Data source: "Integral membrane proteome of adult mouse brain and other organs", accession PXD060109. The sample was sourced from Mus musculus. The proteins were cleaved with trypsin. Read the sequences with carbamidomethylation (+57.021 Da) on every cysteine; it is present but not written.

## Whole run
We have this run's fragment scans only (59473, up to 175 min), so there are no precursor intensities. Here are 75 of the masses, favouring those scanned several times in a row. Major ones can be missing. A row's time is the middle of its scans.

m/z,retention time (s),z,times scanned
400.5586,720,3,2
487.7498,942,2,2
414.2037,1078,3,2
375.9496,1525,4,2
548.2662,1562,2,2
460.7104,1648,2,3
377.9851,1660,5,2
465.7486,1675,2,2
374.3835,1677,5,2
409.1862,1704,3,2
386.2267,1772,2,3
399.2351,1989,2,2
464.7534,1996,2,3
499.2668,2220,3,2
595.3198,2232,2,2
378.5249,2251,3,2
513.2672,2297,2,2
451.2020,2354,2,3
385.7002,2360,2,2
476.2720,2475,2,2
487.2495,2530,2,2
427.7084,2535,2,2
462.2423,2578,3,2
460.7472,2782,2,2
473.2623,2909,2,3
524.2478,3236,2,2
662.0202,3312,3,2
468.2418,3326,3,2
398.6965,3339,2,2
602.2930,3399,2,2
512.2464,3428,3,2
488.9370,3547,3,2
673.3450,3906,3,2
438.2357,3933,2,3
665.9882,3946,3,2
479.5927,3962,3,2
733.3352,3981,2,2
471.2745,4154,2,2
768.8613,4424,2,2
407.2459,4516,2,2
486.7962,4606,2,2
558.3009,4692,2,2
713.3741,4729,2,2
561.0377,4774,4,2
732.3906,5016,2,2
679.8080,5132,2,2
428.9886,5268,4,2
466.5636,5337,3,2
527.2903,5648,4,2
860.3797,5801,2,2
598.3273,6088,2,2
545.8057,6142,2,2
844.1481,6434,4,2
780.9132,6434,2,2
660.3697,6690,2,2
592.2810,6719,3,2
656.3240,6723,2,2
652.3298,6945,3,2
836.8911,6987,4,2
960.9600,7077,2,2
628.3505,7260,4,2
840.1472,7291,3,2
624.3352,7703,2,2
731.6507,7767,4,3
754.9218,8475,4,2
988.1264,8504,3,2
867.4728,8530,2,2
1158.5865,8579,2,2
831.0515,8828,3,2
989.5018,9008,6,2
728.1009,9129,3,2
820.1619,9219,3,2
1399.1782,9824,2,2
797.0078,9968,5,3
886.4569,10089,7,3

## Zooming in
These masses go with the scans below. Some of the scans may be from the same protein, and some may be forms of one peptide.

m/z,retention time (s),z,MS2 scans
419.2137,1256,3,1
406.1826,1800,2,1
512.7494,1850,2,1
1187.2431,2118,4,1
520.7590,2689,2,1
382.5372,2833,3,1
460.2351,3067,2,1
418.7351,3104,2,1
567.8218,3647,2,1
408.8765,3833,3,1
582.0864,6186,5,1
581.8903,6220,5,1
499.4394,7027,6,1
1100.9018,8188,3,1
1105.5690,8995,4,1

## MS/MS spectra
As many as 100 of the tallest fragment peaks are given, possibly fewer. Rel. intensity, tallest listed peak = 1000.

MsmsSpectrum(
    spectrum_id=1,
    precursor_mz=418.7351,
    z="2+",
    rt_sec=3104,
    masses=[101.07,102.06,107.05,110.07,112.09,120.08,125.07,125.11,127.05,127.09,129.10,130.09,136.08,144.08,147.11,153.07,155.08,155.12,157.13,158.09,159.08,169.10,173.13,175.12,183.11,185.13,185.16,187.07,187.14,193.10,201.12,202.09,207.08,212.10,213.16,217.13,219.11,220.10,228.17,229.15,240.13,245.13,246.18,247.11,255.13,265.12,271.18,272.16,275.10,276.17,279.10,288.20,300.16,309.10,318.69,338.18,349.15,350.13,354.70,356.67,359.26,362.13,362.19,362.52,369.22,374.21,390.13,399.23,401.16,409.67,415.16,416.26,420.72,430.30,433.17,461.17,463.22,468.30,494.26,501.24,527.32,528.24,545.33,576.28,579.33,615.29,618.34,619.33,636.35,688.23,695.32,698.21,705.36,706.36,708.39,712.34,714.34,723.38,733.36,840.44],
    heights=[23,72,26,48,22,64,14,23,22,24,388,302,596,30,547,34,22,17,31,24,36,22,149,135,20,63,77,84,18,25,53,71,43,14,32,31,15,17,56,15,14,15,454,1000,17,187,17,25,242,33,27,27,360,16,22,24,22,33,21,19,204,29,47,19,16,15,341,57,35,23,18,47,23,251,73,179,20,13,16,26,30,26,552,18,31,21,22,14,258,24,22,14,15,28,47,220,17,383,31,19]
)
Interpreted peaks:
  101.07 Q immonium
  112.09 R-NH3 immonium
  136.08 Y immonium
  158.09 y1-NH3
  173.13 a2
  175.12 y1
  183.11 b2-H2O
  201.12 b2
  240.13 b3-H2O
  271.18 y2-NH3
  288.20 y2
  349.15 internal GYQ
  362.19 y6²⁺
  416.26 y3
  579.33 y4
  636.35 y5
  705.36 y6-H2O
  706.36 y6-NH3
  723.38 y6
Assignment: LSGYQLR
Estimated probability: 98%
Protein: ER membrane protein complex subunit 1 (Emc1, Q8C7X2) (or a close relative)

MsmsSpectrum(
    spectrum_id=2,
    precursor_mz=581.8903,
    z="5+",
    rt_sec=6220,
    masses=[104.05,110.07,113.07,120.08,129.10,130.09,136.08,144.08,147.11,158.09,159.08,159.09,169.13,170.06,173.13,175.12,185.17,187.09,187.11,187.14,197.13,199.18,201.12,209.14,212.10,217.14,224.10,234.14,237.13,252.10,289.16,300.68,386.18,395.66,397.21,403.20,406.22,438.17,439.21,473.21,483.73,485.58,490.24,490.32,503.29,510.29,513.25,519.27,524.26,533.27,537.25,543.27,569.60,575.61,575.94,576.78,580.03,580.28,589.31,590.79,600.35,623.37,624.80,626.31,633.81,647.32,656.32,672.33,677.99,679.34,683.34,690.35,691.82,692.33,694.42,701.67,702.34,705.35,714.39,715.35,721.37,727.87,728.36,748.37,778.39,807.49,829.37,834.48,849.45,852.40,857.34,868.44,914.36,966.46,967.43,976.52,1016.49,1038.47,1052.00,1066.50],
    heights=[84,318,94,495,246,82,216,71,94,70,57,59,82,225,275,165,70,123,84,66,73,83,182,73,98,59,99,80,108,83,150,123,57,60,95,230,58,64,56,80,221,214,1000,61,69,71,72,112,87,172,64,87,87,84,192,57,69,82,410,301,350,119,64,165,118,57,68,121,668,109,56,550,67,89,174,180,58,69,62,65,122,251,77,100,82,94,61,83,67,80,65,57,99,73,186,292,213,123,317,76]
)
Interpreted peaks:
  104.05 M immonium
  110.07 H immonium
  158.09 y1-NH3
  159.08 internal GT
  173.13 internal TV-CO
  175.12 y1
  187.11 internal VS
  201.12 internal TV
  209.14 a2
  237.13 b2
  289.16 y3
  386.18 y4-NH3
  403.20 y4
  438.17 internal HGQD
  439.21 b9-H2O²⁺
  473.21 y5-NH3
  483.73 b10²⁺
  490.24 y5
  519.27 b5-H2O
  524.26 b11-H2O²⁺
  533.27 b11²⁺
  589.31 y6
  590.79 b12²⁺
  626.31 b13²⁺
  647.32 y19³⁺
  656.32 y13²⁺
  677.99 b20³⁺
  690.35 y7
  691.82 b14²⁺
  692.33 b7-NH3
  701.67 b21³⁺
  748.37 b15²⁺
  966.46 b10
  1016.49 b20²⁺
  1052.00 b21²⁺
Assignment: HVDKGTAEGAVDAMLVHGQDAITVSNGGR
Estimated probability: 99%
Protein: ER membrane protein complex subunit 1 (Emc1, Q8C7X2)

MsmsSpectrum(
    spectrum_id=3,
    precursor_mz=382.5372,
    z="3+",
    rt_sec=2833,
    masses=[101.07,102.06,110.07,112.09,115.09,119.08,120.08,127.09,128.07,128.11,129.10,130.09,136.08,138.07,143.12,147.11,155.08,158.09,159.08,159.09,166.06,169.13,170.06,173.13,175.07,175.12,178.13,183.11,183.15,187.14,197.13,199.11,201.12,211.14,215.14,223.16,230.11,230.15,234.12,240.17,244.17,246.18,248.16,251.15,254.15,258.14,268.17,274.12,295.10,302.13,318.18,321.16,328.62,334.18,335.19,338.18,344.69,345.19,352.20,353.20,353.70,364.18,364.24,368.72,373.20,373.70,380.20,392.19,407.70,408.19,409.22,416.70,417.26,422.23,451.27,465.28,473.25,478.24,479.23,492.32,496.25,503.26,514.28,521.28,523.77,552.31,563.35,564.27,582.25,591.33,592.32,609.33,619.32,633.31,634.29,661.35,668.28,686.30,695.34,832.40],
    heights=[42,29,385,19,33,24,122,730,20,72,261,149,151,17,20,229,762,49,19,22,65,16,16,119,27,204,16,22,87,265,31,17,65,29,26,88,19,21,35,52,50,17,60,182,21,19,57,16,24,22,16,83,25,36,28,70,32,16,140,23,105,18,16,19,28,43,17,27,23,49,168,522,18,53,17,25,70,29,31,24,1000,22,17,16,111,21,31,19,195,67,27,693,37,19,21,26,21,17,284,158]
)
Interpreted peaks:
  110.07 H immonium
  129.10 y1-H2O
  130.09 y1-NH3
  147.11 y1
  159.09 y3-H2O²⁺
  173.13 a2
  183.11 b2-H2O
  201.12 b2
  230.15 y2-H2O
  248.16 y2
  335.19 y3
  352.20 internal TLH
  364.24 internal LHI
  407.70 y7-H2O²⁺
  408.19 y7-NH3²⁺
  416.70 y7²⁺
  422.23 y4
  451.27 b4
  465.28 internal TLHI
  473.25 y8²⁺
  523.77 y9²⁺
  582.25 y5
  695.34 y6
  832.40 y7
Assignment: VTLHICSSTK
Estimated probability: 99%
Protein: Protein odr-4 homolog (Odr4, Q4PJX1)

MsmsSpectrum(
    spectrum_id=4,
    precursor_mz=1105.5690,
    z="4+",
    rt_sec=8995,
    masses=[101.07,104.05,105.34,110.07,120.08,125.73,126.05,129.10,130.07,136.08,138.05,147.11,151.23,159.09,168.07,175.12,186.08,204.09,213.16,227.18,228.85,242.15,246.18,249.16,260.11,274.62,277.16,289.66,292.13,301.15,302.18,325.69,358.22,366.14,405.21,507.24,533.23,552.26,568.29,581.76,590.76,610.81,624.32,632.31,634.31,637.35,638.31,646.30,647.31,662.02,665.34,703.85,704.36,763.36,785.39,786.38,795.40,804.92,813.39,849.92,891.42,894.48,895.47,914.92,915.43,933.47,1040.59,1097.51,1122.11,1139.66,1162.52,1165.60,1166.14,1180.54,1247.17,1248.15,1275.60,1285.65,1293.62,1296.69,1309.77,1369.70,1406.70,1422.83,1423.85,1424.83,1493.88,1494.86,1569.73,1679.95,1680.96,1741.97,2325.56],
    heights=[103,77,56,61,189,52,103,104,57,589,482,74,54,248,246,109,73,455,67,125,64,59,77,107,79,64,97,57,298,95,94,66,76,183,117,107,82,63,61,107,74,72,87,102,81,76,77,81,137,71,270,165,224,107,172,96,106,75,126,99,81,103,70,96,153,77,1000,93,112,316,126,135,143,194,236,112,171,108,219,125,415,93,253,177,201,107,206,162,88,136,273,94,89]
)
Interpreted peaks:
  101.07 Q immonium
  104.05 M immonium
  110.07 H immonium
  120.08 F immonium
  129.10 y1-H2O
  136.08 Y immonium
  147.11 y1
  159.09 W immonium
  213.16 internal IV
  227.18 internal IL
  242.15 internal ALG
  246.18 y2
  249.16 internal LY-CO
  260.11 internal QM
  277.16 internal LY
  292.13 internal YQ
  405.21 internal LYQ
  552.26 b4
  568.29 internal PFSHV
  581.76 b10-H2O²⁺
  590.76 b10²⁺
  637.35 a5
  638.31 b11-H2O²⁺
  647.31 b11²⁺
  665.34 b5
  703.85 b12²⁺
  704.36 b12²⁺ isotope
  785.39 b13²⁺
  891.42 b7
  914.92 b15²⁺
  915.43 b15²⁺ isotope
  1040.59 y9
  1139.66 y10
  1162.52 b10-H2O
  1180.54 b10
  1275.60 b11-H2O
  1293.62 b11
  1309.77 y12
  1406.70 b12
  1422.83 y13
  1423.85 y13 isotope
  1493.88 y14
  1569.73 b13
  1679.95 y15
  1680.96 y15 isotope
Assignment: WVEHLPESDSILYQMVYSYGSGVVWALGIVPFSHVNIVK
Estimated probability: 90%
Protein: ER membrane protein complex subunit 1 (Emc1, Q8C7X2)

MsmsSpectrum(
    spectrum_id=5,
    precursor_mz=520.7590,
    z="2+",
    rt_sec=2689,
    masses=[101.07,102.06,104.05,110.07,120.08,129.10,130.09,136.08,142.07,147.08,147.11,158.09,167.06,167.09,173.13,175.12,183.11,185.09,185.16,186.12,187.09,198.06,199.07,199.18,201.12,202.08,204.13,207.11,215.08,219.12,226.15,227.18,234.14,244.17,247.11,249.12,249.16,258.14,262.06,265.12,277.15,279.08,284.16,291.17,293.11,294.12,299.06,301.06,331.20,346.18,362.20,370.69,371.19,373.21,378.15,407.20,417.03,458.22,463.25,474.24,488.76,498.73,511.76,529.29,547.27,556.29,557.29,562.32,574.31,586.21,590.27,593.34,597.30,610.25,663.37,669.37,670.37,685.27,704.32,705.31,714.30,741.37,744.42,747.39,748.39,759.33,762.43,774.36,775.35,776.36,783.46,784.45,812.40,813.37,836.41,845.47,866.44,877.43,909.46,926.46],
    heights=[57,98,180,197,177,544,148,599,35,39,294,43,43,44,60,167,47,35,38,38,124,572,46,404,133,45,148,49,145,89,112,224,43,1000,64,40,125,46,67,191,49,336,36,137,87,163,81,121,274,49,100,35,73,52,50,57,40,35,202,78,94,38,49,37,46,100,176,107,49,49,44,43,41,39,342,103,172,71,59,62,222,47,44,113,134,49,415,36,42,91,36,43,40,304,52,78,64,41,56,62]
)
Interpreted peaks:
  104.05 M immonium
  129.10 y1-H2O
  130.09 y1-NH3
  147.11 y1
  186.12 y2-H2O
  204.13 y2
  215.08 b2-CH4SO
  279.08 b2
  291.17 y3
  362.20 y4
  373.21 y8-NH3²⁺
  378.15 b3
  463.25 y5
  562.32 y6
  663.37 y7
  744.42 y8-H2O
  762.43 y8
  845.47 y9-CH4SO
  909.46 y9
Assignment: MM(ox)VTVTASGK
Estimated probability: 90%
Other contenders: M(ox)MVTVTASGK (5%)
The fragments leave the site open.
Protein: ER membrane protein complex subunit 1 (Emc1, Q8C7X2)

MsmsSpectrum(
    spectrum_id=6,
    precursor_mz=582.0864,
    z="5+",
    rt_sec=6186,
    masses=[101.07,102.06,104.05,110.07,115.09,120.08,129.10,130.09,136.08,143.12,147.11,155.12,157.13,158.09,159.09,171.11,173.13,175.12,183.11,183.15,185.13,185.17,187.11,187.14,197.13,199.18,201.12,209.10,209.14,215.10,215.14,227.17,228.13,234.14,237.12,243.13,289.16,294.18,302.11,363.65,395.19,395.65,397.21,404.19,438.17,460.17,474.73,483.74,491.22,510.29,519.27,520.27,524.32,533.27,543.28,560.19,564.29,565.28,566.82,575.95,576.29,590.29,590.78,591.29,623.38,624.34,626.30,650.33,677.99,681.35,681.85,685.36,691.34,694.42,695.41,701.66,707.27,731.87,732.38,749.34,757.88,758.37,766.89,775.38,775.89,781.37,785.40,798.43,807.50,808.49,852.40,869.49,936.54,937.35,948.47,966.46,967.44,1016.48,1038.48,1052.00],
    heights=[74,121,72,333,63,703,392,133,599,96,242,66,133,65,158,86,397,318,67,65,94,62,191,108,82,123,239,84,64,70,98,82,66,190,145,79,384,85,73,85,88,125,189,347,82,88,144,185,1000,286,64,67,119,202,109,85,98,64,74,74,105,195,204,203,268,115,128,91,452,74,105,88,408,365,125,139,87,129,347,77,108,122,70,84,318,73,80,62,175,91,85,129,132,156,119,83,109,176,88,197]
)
Against scan 2, this peptide measures about 0.98 Da heavier. Recurring here: that scan's b12²⁺, b13²⁺, b20²⁺, b20³⁺, b21²⁺, b21³⁺, y1 and y3. Shifted by that mass: that scan's y4 to 404.19, y5 to 491.22, y6 to 590.29, y7 to 691.34.
Interpreted peaks:
  101.07 Q immonium
  102.06 E immonium
  104.05 M immonium
  110.07 H immonium
  158.09 y1-NH3
  175.12 y1
  209.14 a2
  228.13 internal GAV
  237.12 b7³⁺
  289.16 y3
  404.19 y4
  438.17 internal HGQD
  474.73 b10-H2O²⁺
  483.74 b10²⁺
  491.22 y5
  519.27 b5-H2O
  533.27 b11²⁺
  576.29 y17³⁺
  590.29 y6
  590.78 b12²⁺
  626.30 b13²⁺
  677.99 b20³⁺
  691.34 y7
  701.66 b21³⁺
  966.46 b10
  1016.48 b20²⁺
  1052.00 b21²⁺
Assignment: HVDKGTAEGAVDAMLVHGQDAITVSN(deam)GGR
Estimated probability: 90%
Protein: ER membrane protein complex subunit 1 (Emc1, Q8C7X2)

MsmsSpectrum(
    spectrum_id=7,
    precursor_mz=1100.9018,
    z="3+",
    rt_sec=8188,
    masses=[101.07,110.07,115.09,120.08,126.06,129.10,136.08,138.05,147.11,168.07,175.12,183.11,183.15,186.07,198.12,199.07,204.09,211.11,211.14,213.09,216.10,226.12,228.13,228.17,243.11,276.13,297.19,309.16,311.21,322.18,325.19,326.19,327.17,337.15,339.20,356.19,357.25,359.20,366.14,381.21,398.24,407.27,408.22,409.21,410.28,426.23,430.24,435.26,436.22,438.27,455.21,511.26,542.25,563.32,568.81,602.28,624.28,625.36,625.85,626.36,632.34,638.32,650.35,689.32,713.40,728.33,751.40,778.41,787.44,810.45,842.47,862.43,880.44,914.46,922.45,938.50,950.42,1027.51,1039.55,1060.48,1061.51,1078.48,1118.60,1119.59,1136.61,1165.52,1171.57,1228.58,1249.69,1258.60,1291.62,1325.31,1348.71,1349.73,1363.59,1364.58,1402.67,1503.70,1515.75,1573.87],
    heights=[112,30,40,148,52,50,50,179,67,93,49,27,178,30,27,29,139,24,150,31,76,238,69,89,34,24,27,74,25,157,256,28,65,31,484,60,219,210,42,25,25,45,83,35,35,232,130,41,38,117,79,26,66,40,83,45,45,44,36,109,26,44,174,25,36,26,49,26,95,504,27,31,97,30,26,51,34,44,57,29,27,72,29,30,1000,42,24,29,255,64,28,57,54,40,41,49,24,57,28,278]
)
Interpreted peaks:
  101.07 Q immonium
  120.08 F immonium
  175.12 y1
  183.15 internal IP-CO
  198.12 internal QP-CO
  211.14 internal IP
  213.09 internal PD
  216.10 internal QS
  226.12 internal QP
  228.13 internal QV
  276.13 internal FQ
  309.16 internal PTQ-H2O
  322.18 b3
  325.19 internal PQV
  327.17 internal PTQ
  339.20 internal PLQ
  359.20 y3
  381.21 internal PSPV
  407.27 a4
  426.23 internal PLQS
  430.24 y4
  435.26 b4
  438.27 internal PQVL
  455.21 internal PDLE
  563.32 b5
  568.81 y11²⁺
  602.28 internal PDLEF
  626.36 y6
  632.34 b6-H2O
  638.32 internal PLQSPD
  650.35 b6
  713.40 y7
  787.44 y15²⁺
  810.45 y8
  842.47 y16-H2O²⁺
  862.43 b8
  938.50 y9
  1039.55 y10
  1118.60 y11-H2O
  1119.59 y11-NH3
  1136.61 y11
  1249.69 y12
  1291.62 b12-NH3
  1573.87 y15
Assignment: (pyro)-QIPLQSPDLEFGSGFQPQVLPTQPSPVAPSR
Estimated probability: 99%
Protein: ER membrane protein complex subunit 1 (Emc1, Q8C7X2)

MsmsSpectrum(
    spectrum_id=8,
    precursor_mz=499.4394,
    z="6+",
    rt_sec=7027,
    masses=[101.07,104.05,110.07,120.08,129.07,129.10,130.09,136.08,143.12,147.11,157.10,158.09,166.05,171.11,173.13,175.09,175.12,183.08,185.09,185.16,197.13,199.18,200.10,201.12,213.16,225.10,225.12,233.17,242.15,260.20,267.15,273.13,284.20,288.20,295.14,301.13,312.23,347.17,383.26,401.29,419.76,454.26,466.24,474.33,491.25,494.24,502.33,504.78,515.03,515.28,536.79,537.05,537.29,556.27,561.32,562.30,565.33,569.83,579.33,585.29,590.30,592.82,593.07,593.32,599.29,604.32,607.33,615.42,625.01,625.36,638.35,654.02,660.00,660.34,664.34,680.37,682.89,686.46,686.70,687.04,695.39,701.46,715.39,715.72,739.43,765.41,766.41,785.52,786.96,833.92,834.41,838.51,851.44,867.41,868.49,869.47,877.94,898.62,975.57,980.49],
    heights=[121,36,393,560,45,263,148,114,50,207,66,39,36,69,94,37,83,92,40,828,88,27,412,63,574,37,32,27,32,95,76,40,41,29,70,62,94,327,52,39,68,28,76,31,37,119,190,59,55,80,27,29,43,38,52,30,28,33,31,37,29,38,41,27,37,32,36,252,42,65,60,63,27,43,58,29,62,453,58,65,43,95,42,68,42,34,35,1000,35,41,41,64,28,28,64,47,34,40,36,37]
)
Interpreted peaks:
  101.07 Q immonium
  110.07 H immonium
  120.08 F immonium
  129.10 y1-H2O
  130.09 y1-NH3
  136.08 Y immonium
  147.11 y1
  183.08 b2-NH3
  200.10 b2
  260.20 y2
  347.17 b3
  419.76 y8²⁺
  466.24 a4
  474.33 y4
  494.24 b4
  569.83 y10²⁺
  579.33 y15³⁺
  590.30 b5-NH3
  607.33 b5
  625.01 y16³⁺
  638.35 y11²⁺
  654.02 y17³⁺
  701.46 y7
  715.39 y19³⁺
  715.72 y19³⁺ isotope
  786.96 y14²⁺
  838.51 y8
  868.49 y15²⁺
  975.57 y9
Assignment: AQFFLQLSPSHYALLHYHHGAVTLLK
Estimated probability: 99%
Protein: ER membrane protein complex subunit 1 (Emc1, Q8C7X2)
Further peaks fit a co-eluting peptide: VIVALTLLR, 2+, precursor 499.34. Ions: y1 175.12, b2 213.16, y2 288.20, b3 312.23, b4 383.26, y3 401.29, y4 502.33, y5 615.42, y6 686.46, y7 785.52

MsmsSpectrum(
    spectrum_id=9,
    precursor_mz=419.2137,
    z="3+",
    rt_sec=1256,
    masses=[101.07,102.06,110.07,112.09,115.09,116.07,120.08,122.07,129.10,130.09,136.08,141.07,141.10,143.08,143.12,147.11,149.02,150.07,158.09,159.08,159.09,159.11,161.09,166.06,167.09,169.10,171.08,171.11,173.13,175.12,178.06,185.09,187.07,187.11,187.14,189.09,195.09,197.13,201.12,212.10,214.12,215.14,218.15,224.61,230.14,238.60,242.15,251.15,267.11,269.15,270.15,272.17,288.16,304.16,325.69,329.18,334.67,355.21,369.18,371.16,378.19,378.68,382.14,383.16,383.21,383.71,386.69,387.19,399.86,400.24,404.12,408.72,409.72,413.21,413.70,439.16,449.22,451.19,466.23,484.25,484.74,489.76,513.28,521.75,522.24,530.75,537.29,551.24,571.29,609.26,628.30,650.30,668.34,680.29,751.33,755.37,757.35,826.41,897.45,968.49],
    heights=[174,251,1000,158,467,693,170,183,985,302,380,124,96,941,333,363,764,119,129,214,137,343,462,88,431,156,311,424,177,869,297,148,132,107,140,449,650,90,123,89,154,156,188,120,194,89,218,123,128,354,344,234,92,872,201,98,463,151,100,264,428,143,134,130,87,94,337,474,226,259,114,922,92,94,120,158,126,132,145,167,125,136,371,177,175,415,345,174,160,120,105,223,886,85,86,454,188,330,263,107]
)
Interpreted peaks:
  102.06 E immonium
  110.07 H immonium
  129.10 y1-H2O
  130.09 y1-NH3
  147.11 y1
  161.09 a2
  171.08 b2-H2O
  189.09 b2
  201.12 y2-NH3
  214.12 internal AAA
  218.15 y2
  242.15 internal VAA
  270.15 b3-H2O
  288.16 b3
  329.18 y3-H2O
  334.67 y6²⁺
  369.18 y7-H2O²⁺
  378.19 y7²⁺
  413.70 y8²⁺
  449.22 y9²⁺
  451.19 internal PSHE
  484.25 y4
  484.74 y10²⁺
  571.29 y5
  668.34 y6
  755.37 y7
  826.41 y8
  897.45 y9
  968.49 y10
Assignment: STVAAASPSHEAK
Estimated probability: 99%
Protein: Acyl-CoA dehydrogenase family member 10 (Acad10, Q8K370)

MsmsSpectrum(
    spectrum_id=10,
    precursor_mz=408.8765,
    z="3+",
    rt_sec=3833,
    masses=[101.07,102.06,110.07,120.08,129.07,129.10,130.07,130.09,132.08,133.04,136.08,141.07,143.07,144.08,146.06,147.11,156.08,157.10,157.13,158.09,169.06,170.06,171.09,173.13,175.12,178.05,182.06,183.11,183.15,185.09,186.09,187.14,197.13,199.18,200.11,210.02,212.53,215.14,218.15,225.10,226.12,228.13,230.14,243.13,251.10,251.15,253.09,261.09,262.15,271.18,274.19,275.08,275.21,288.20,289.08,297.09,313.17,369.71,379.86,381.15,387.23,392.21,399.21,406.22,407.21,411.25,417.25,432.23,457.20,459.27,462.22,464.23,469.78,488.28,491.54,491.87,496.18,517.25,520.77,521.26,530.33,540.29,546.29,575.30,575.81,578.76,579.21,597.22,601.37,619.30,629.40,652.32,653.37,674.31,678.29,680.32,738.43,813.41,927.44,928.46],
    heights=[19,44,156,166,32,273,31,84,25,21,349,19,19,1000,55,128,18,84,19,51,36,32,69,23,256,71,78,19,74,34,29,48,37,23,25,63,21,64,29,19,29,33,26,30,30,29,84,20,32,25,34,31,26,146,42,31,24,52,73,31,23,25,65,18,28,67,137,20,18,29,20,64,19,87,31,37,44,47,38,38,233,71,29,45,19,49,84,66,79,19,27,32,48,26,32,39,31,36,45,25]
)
Interpreted peaks:
  102.06 E immonium
  110.07 H immonium
  133.04 C(cam) immonium
  157.10 a2
  158.09 y1-NH3
  175.12 y1
  185.09 b2
  274.19 y2
  379.86 y9³⁺
  407.21 y6²⁺
  411.25 y3
  464.23 y7²⁺
  520.77 y8²⁺
  540.29 y4
  653.37 y5
  813.41 y6
  927.44 y7
Assignment: SPINCLEHVR
Estimated probability: 99%
Protein: Membralin (Tmem259, Q8CIV2)

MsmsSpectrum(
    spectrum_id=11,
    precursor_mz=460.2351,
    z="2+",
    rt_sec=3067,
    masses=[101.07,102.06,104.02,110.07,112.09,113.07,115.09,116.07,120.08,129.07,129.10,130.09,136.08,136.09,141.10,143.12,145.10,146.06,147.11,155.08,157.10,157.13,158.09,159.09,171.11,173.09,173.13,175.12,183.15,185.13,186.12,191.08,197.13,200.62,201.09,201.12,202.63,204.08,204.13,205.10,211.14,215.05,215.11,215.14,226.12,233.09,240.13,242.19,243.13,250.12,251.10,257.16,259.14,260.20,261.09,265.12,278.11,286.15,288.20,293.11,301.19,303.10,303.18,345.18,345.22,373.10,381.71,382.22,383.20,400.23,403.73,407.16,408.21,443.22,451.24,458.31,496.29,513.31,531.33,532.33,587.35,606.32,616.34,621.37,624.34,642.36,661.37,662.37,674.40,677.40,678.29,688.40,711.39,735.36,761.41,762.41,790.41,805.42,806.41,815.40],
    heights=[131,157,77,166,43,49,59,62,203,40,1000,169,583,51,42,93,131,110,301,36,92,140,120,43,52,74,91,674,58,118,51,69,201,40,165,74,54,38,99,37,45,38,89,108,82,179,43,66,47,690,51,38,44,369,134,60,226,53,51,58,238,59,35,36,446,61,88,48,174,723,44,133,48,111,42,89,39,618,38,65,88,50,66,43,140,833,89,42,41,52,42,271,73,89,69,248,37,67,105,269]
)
Interpreted peaks:
  101.07 Q immonium
  102.06 E immonium
  112.09 R-NH3 immonium
  136.08 Y immonium
  158.09 y1-NH3
  175.12 y1
  250.12 a2
  257.16 y4²⁺
  261.09 b2-NH3
  278.11 b2
  286.15 y2-NH3
  303.18 y2
  382.22 y3-H2O
  383.20 y3-NH3
  400.23 y3
  407.16 b3
  496.29 y4-NH3
  513.31 y4
  624.34 y5-H2O
  642.36 y5
  805.42 y6
Assignment: NYELPQR
Estimated probability: 99%
Protein: Protein odr-4 homolog (Odr4, Q4PJX1)

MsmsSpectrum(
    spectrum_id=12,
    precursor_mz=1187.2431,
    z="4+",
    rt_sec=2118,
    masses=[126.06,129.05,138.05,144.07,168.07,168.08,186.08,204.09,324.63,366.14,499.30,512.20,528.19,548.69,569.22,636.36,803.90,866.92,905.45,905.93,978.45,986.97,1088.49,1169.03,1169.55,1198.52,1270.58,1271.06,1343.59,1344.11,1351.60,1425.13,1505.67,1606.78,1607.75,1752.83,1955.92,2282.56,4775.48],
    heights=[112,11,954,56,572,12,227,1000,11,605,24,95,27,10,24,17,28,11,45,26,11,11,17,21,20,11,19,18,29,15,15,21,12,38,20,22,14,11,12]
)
Interpreted peaks: nothing assigned
Assignment: unidentified

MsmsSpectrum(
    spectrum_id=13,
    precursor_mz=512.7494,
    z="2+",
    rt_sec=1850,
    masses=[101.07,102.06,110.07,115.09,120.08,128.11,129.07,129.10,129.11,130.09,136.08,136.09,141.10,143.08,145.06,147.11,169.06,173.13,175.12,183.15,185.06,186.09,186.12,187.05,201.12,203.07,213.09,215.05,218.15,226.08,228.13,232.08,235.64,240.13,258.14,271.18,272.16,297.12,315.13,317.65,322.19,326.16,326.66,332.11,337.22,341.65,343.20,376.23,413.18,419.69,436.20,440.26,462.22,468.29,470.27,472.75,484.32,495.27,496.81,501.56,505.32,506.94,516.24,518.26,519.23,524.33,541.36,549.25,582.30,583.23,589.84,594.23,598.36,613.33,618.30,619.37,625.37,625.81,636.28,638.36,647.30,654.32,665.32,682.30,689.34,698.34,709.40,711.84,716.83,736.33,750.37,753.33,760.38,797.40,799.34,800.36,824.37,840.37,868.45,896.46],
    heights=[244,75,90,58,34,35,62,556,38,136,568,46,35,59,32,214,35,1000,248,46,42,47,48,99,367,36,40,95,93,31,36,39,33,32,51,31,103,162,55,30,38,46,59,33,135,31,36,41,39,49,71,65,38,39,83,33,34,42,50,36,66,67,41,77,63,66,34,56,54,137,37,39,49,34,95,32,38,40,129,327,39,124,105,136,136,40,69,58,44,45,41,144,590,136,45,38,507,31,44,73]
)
Interpreted peaks:
  129.11 R immonium
  173.13 a2
  175.12 y1
  201.12 b2
  272.16 b3
  341.65 y5²⁺
  343.20 b4
  436.20 y3
  462.22 y8²⁺
  519.23 y4-CH4SO
  583.23 y4
  618.30 y5-CH4SO
  682.30 y5
  689.34 y6-CH4SO
  736.33 y6-NH3
  753.33 y6
  760.38 y7-CH4SO
  824.37 y7
Assignment: TVAAVM(ox)TCR
Estimated probability: 99%
Protein: ER membrane protein complex subunit 1 (Emc1, Q8C7X2)
Further peaks fit a co-eluting peptide: EGQAPAPPTR, 2+, precursor 512.26. Ions: b3 315.13, y4 470.27, y6 638.36, y7 709.40

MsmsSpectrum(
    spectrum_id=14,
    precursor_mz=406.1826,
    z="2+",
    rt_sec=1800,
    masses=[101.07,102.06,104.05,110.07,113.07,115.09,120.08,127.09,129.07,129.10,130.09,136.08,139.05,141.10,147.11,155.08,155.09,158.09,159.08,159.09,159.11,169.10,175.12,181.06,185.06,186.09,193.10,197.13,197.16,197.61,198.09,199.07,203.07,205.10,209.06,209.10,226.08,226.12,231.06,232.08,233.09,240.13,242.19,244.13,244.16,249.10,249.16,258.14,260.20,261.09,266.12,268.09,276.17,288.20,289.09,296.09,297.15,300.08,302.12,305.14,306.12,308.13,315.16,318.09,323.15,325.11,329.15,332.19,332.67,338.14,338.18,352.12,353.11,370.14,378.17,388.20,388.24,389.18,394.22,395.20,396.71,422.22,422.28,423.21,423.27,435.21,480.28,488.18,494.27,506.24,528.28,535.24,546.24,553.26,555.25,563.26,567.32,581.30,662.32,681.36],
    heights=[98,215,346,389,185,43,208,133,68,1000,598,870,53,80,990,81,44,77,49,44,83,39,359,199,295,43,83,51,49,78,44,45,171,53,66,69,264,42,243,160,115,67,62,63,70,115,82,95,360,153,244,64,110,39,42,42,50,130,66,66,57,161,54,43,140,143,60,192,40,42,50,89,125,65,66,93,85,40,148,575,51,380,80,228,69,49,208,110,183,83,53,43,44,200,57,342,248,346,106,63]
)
Interpreted peaks:
  136.08 Y immonium
  158.09 y1-NH3
  175.12 y1
  203.07 a2
  231.06 b2
  300.08 b3-H2O
  318.09 b3
  338.18 y2
  378.17 y3-NH3
  395.20 y3
  494.27 y4
  581.30 y5
Assignment: DDSVGYR
Estimated probability: 99%
Protein: ER membrane protein complex subunit 1 (Emc1, Q8C7X2)

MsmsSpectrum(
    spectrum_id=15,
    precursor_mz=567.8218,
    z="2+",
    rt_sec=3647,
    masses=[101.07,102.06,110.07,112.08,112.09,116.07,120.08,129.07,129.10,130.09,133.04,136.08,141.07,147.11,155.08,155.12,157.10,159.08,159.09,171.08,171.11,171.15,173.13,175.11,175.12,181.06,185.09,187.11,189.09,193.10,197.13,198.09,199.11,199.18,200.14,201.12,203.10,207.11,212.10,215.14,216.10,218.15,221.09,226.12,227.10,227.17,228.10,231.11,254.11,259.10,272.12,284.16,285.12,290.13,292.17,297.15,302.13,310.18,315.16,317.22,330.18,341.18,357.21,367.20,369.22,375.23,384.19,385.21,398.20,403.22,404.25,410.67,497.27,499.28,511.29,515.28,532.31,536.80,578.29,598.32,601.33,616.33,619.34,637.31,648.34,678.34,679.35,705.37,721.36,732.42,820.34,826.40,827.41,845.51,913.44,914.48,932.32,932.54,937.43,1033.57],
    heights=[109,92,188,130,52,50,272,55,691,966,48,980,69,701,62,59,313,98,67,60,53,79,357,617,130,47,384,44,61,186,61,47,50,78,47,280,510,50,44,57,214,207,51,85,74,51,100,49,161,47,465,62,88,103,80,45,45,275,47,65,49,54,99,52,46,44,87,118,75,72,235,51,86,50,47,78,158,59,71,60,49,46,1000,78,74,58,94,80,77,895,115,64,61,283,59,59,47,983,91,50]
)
Interpreted peaks:
  102.06 E immonium
  129.10 y1-H2O
  130.09 y1-NH3
  147.11 y1
  175.11 a2
  185.09 b2-H2O
  203.10 b2
  272.12 b3-H2O
  290.13 b3
  315.16 b7-H2O²⁺
  845.51 y8
  932.54 y9
Assignment: TTSAKTGEIVK
Estimated probability: 90%
Protein: Scavenger receptor class A member 3 (Scara3, Q8C850)

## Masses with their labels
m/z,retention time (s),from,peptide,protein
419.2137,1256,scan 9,STVAAASPSHEAK,Acad10
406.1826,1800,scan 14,DDSVGYR,Emc1
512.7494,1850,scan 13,TVAAVM(ox)TCR,Emc1
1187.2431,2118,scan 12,no label,-
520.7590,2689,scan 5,MM(ox)VTVTASGK (site uncertain),Emc1
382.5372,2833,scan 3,VTLHICSSTK,Odr4
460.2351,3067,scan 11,NYELPQR,Odr4
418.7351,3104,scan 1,LSGYQLR,Emc1 (or a close relative)
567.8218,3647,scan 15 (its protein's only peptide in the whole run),TTSAKTGEIVK,Scara3 (rests on one peptide)
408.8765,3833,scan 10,SPINCLEHVR,Tmem259
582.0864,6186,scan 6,HVDKGTAEGAVDAMLVHGQDAITVSN(deam)GGR,Emc1
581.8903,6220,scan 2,HVDKGTAEGAVDAMLVHGQDAITVSNGGR,Emc1
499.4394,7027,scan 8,AQFFLQLSPSHYALLHYHHGAVTLLK,Emc1
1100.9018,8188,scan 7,(pyro)-QIPLQSPDLEFGSGFQPQVLPTQPSPVAPSR,Emc1
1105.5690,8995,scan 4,WVEHLPESDSILYQMVYSYGSGVVWALGIVPFSHVNIVK,Emc1

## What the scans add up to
- Scans 1, 2, 4, 5, 6, 7, 8, 13 and 14: 8 peptides of ER membrane protein complex subunit 1 (Emc1, Q8C7X2). These scans cover residues 78-106, 164-202, 259-315, 332-340, 415-421, 539-548 and 685-691 of its 997 residues. 1 of the peptides could also come from a close relative.
- Scans 3 and 11: 2 peptides of Protein odr-4 homolog (Odr4, Q4PJX1). These scans cover residues 136-145 and 333-339 of its 447 residues.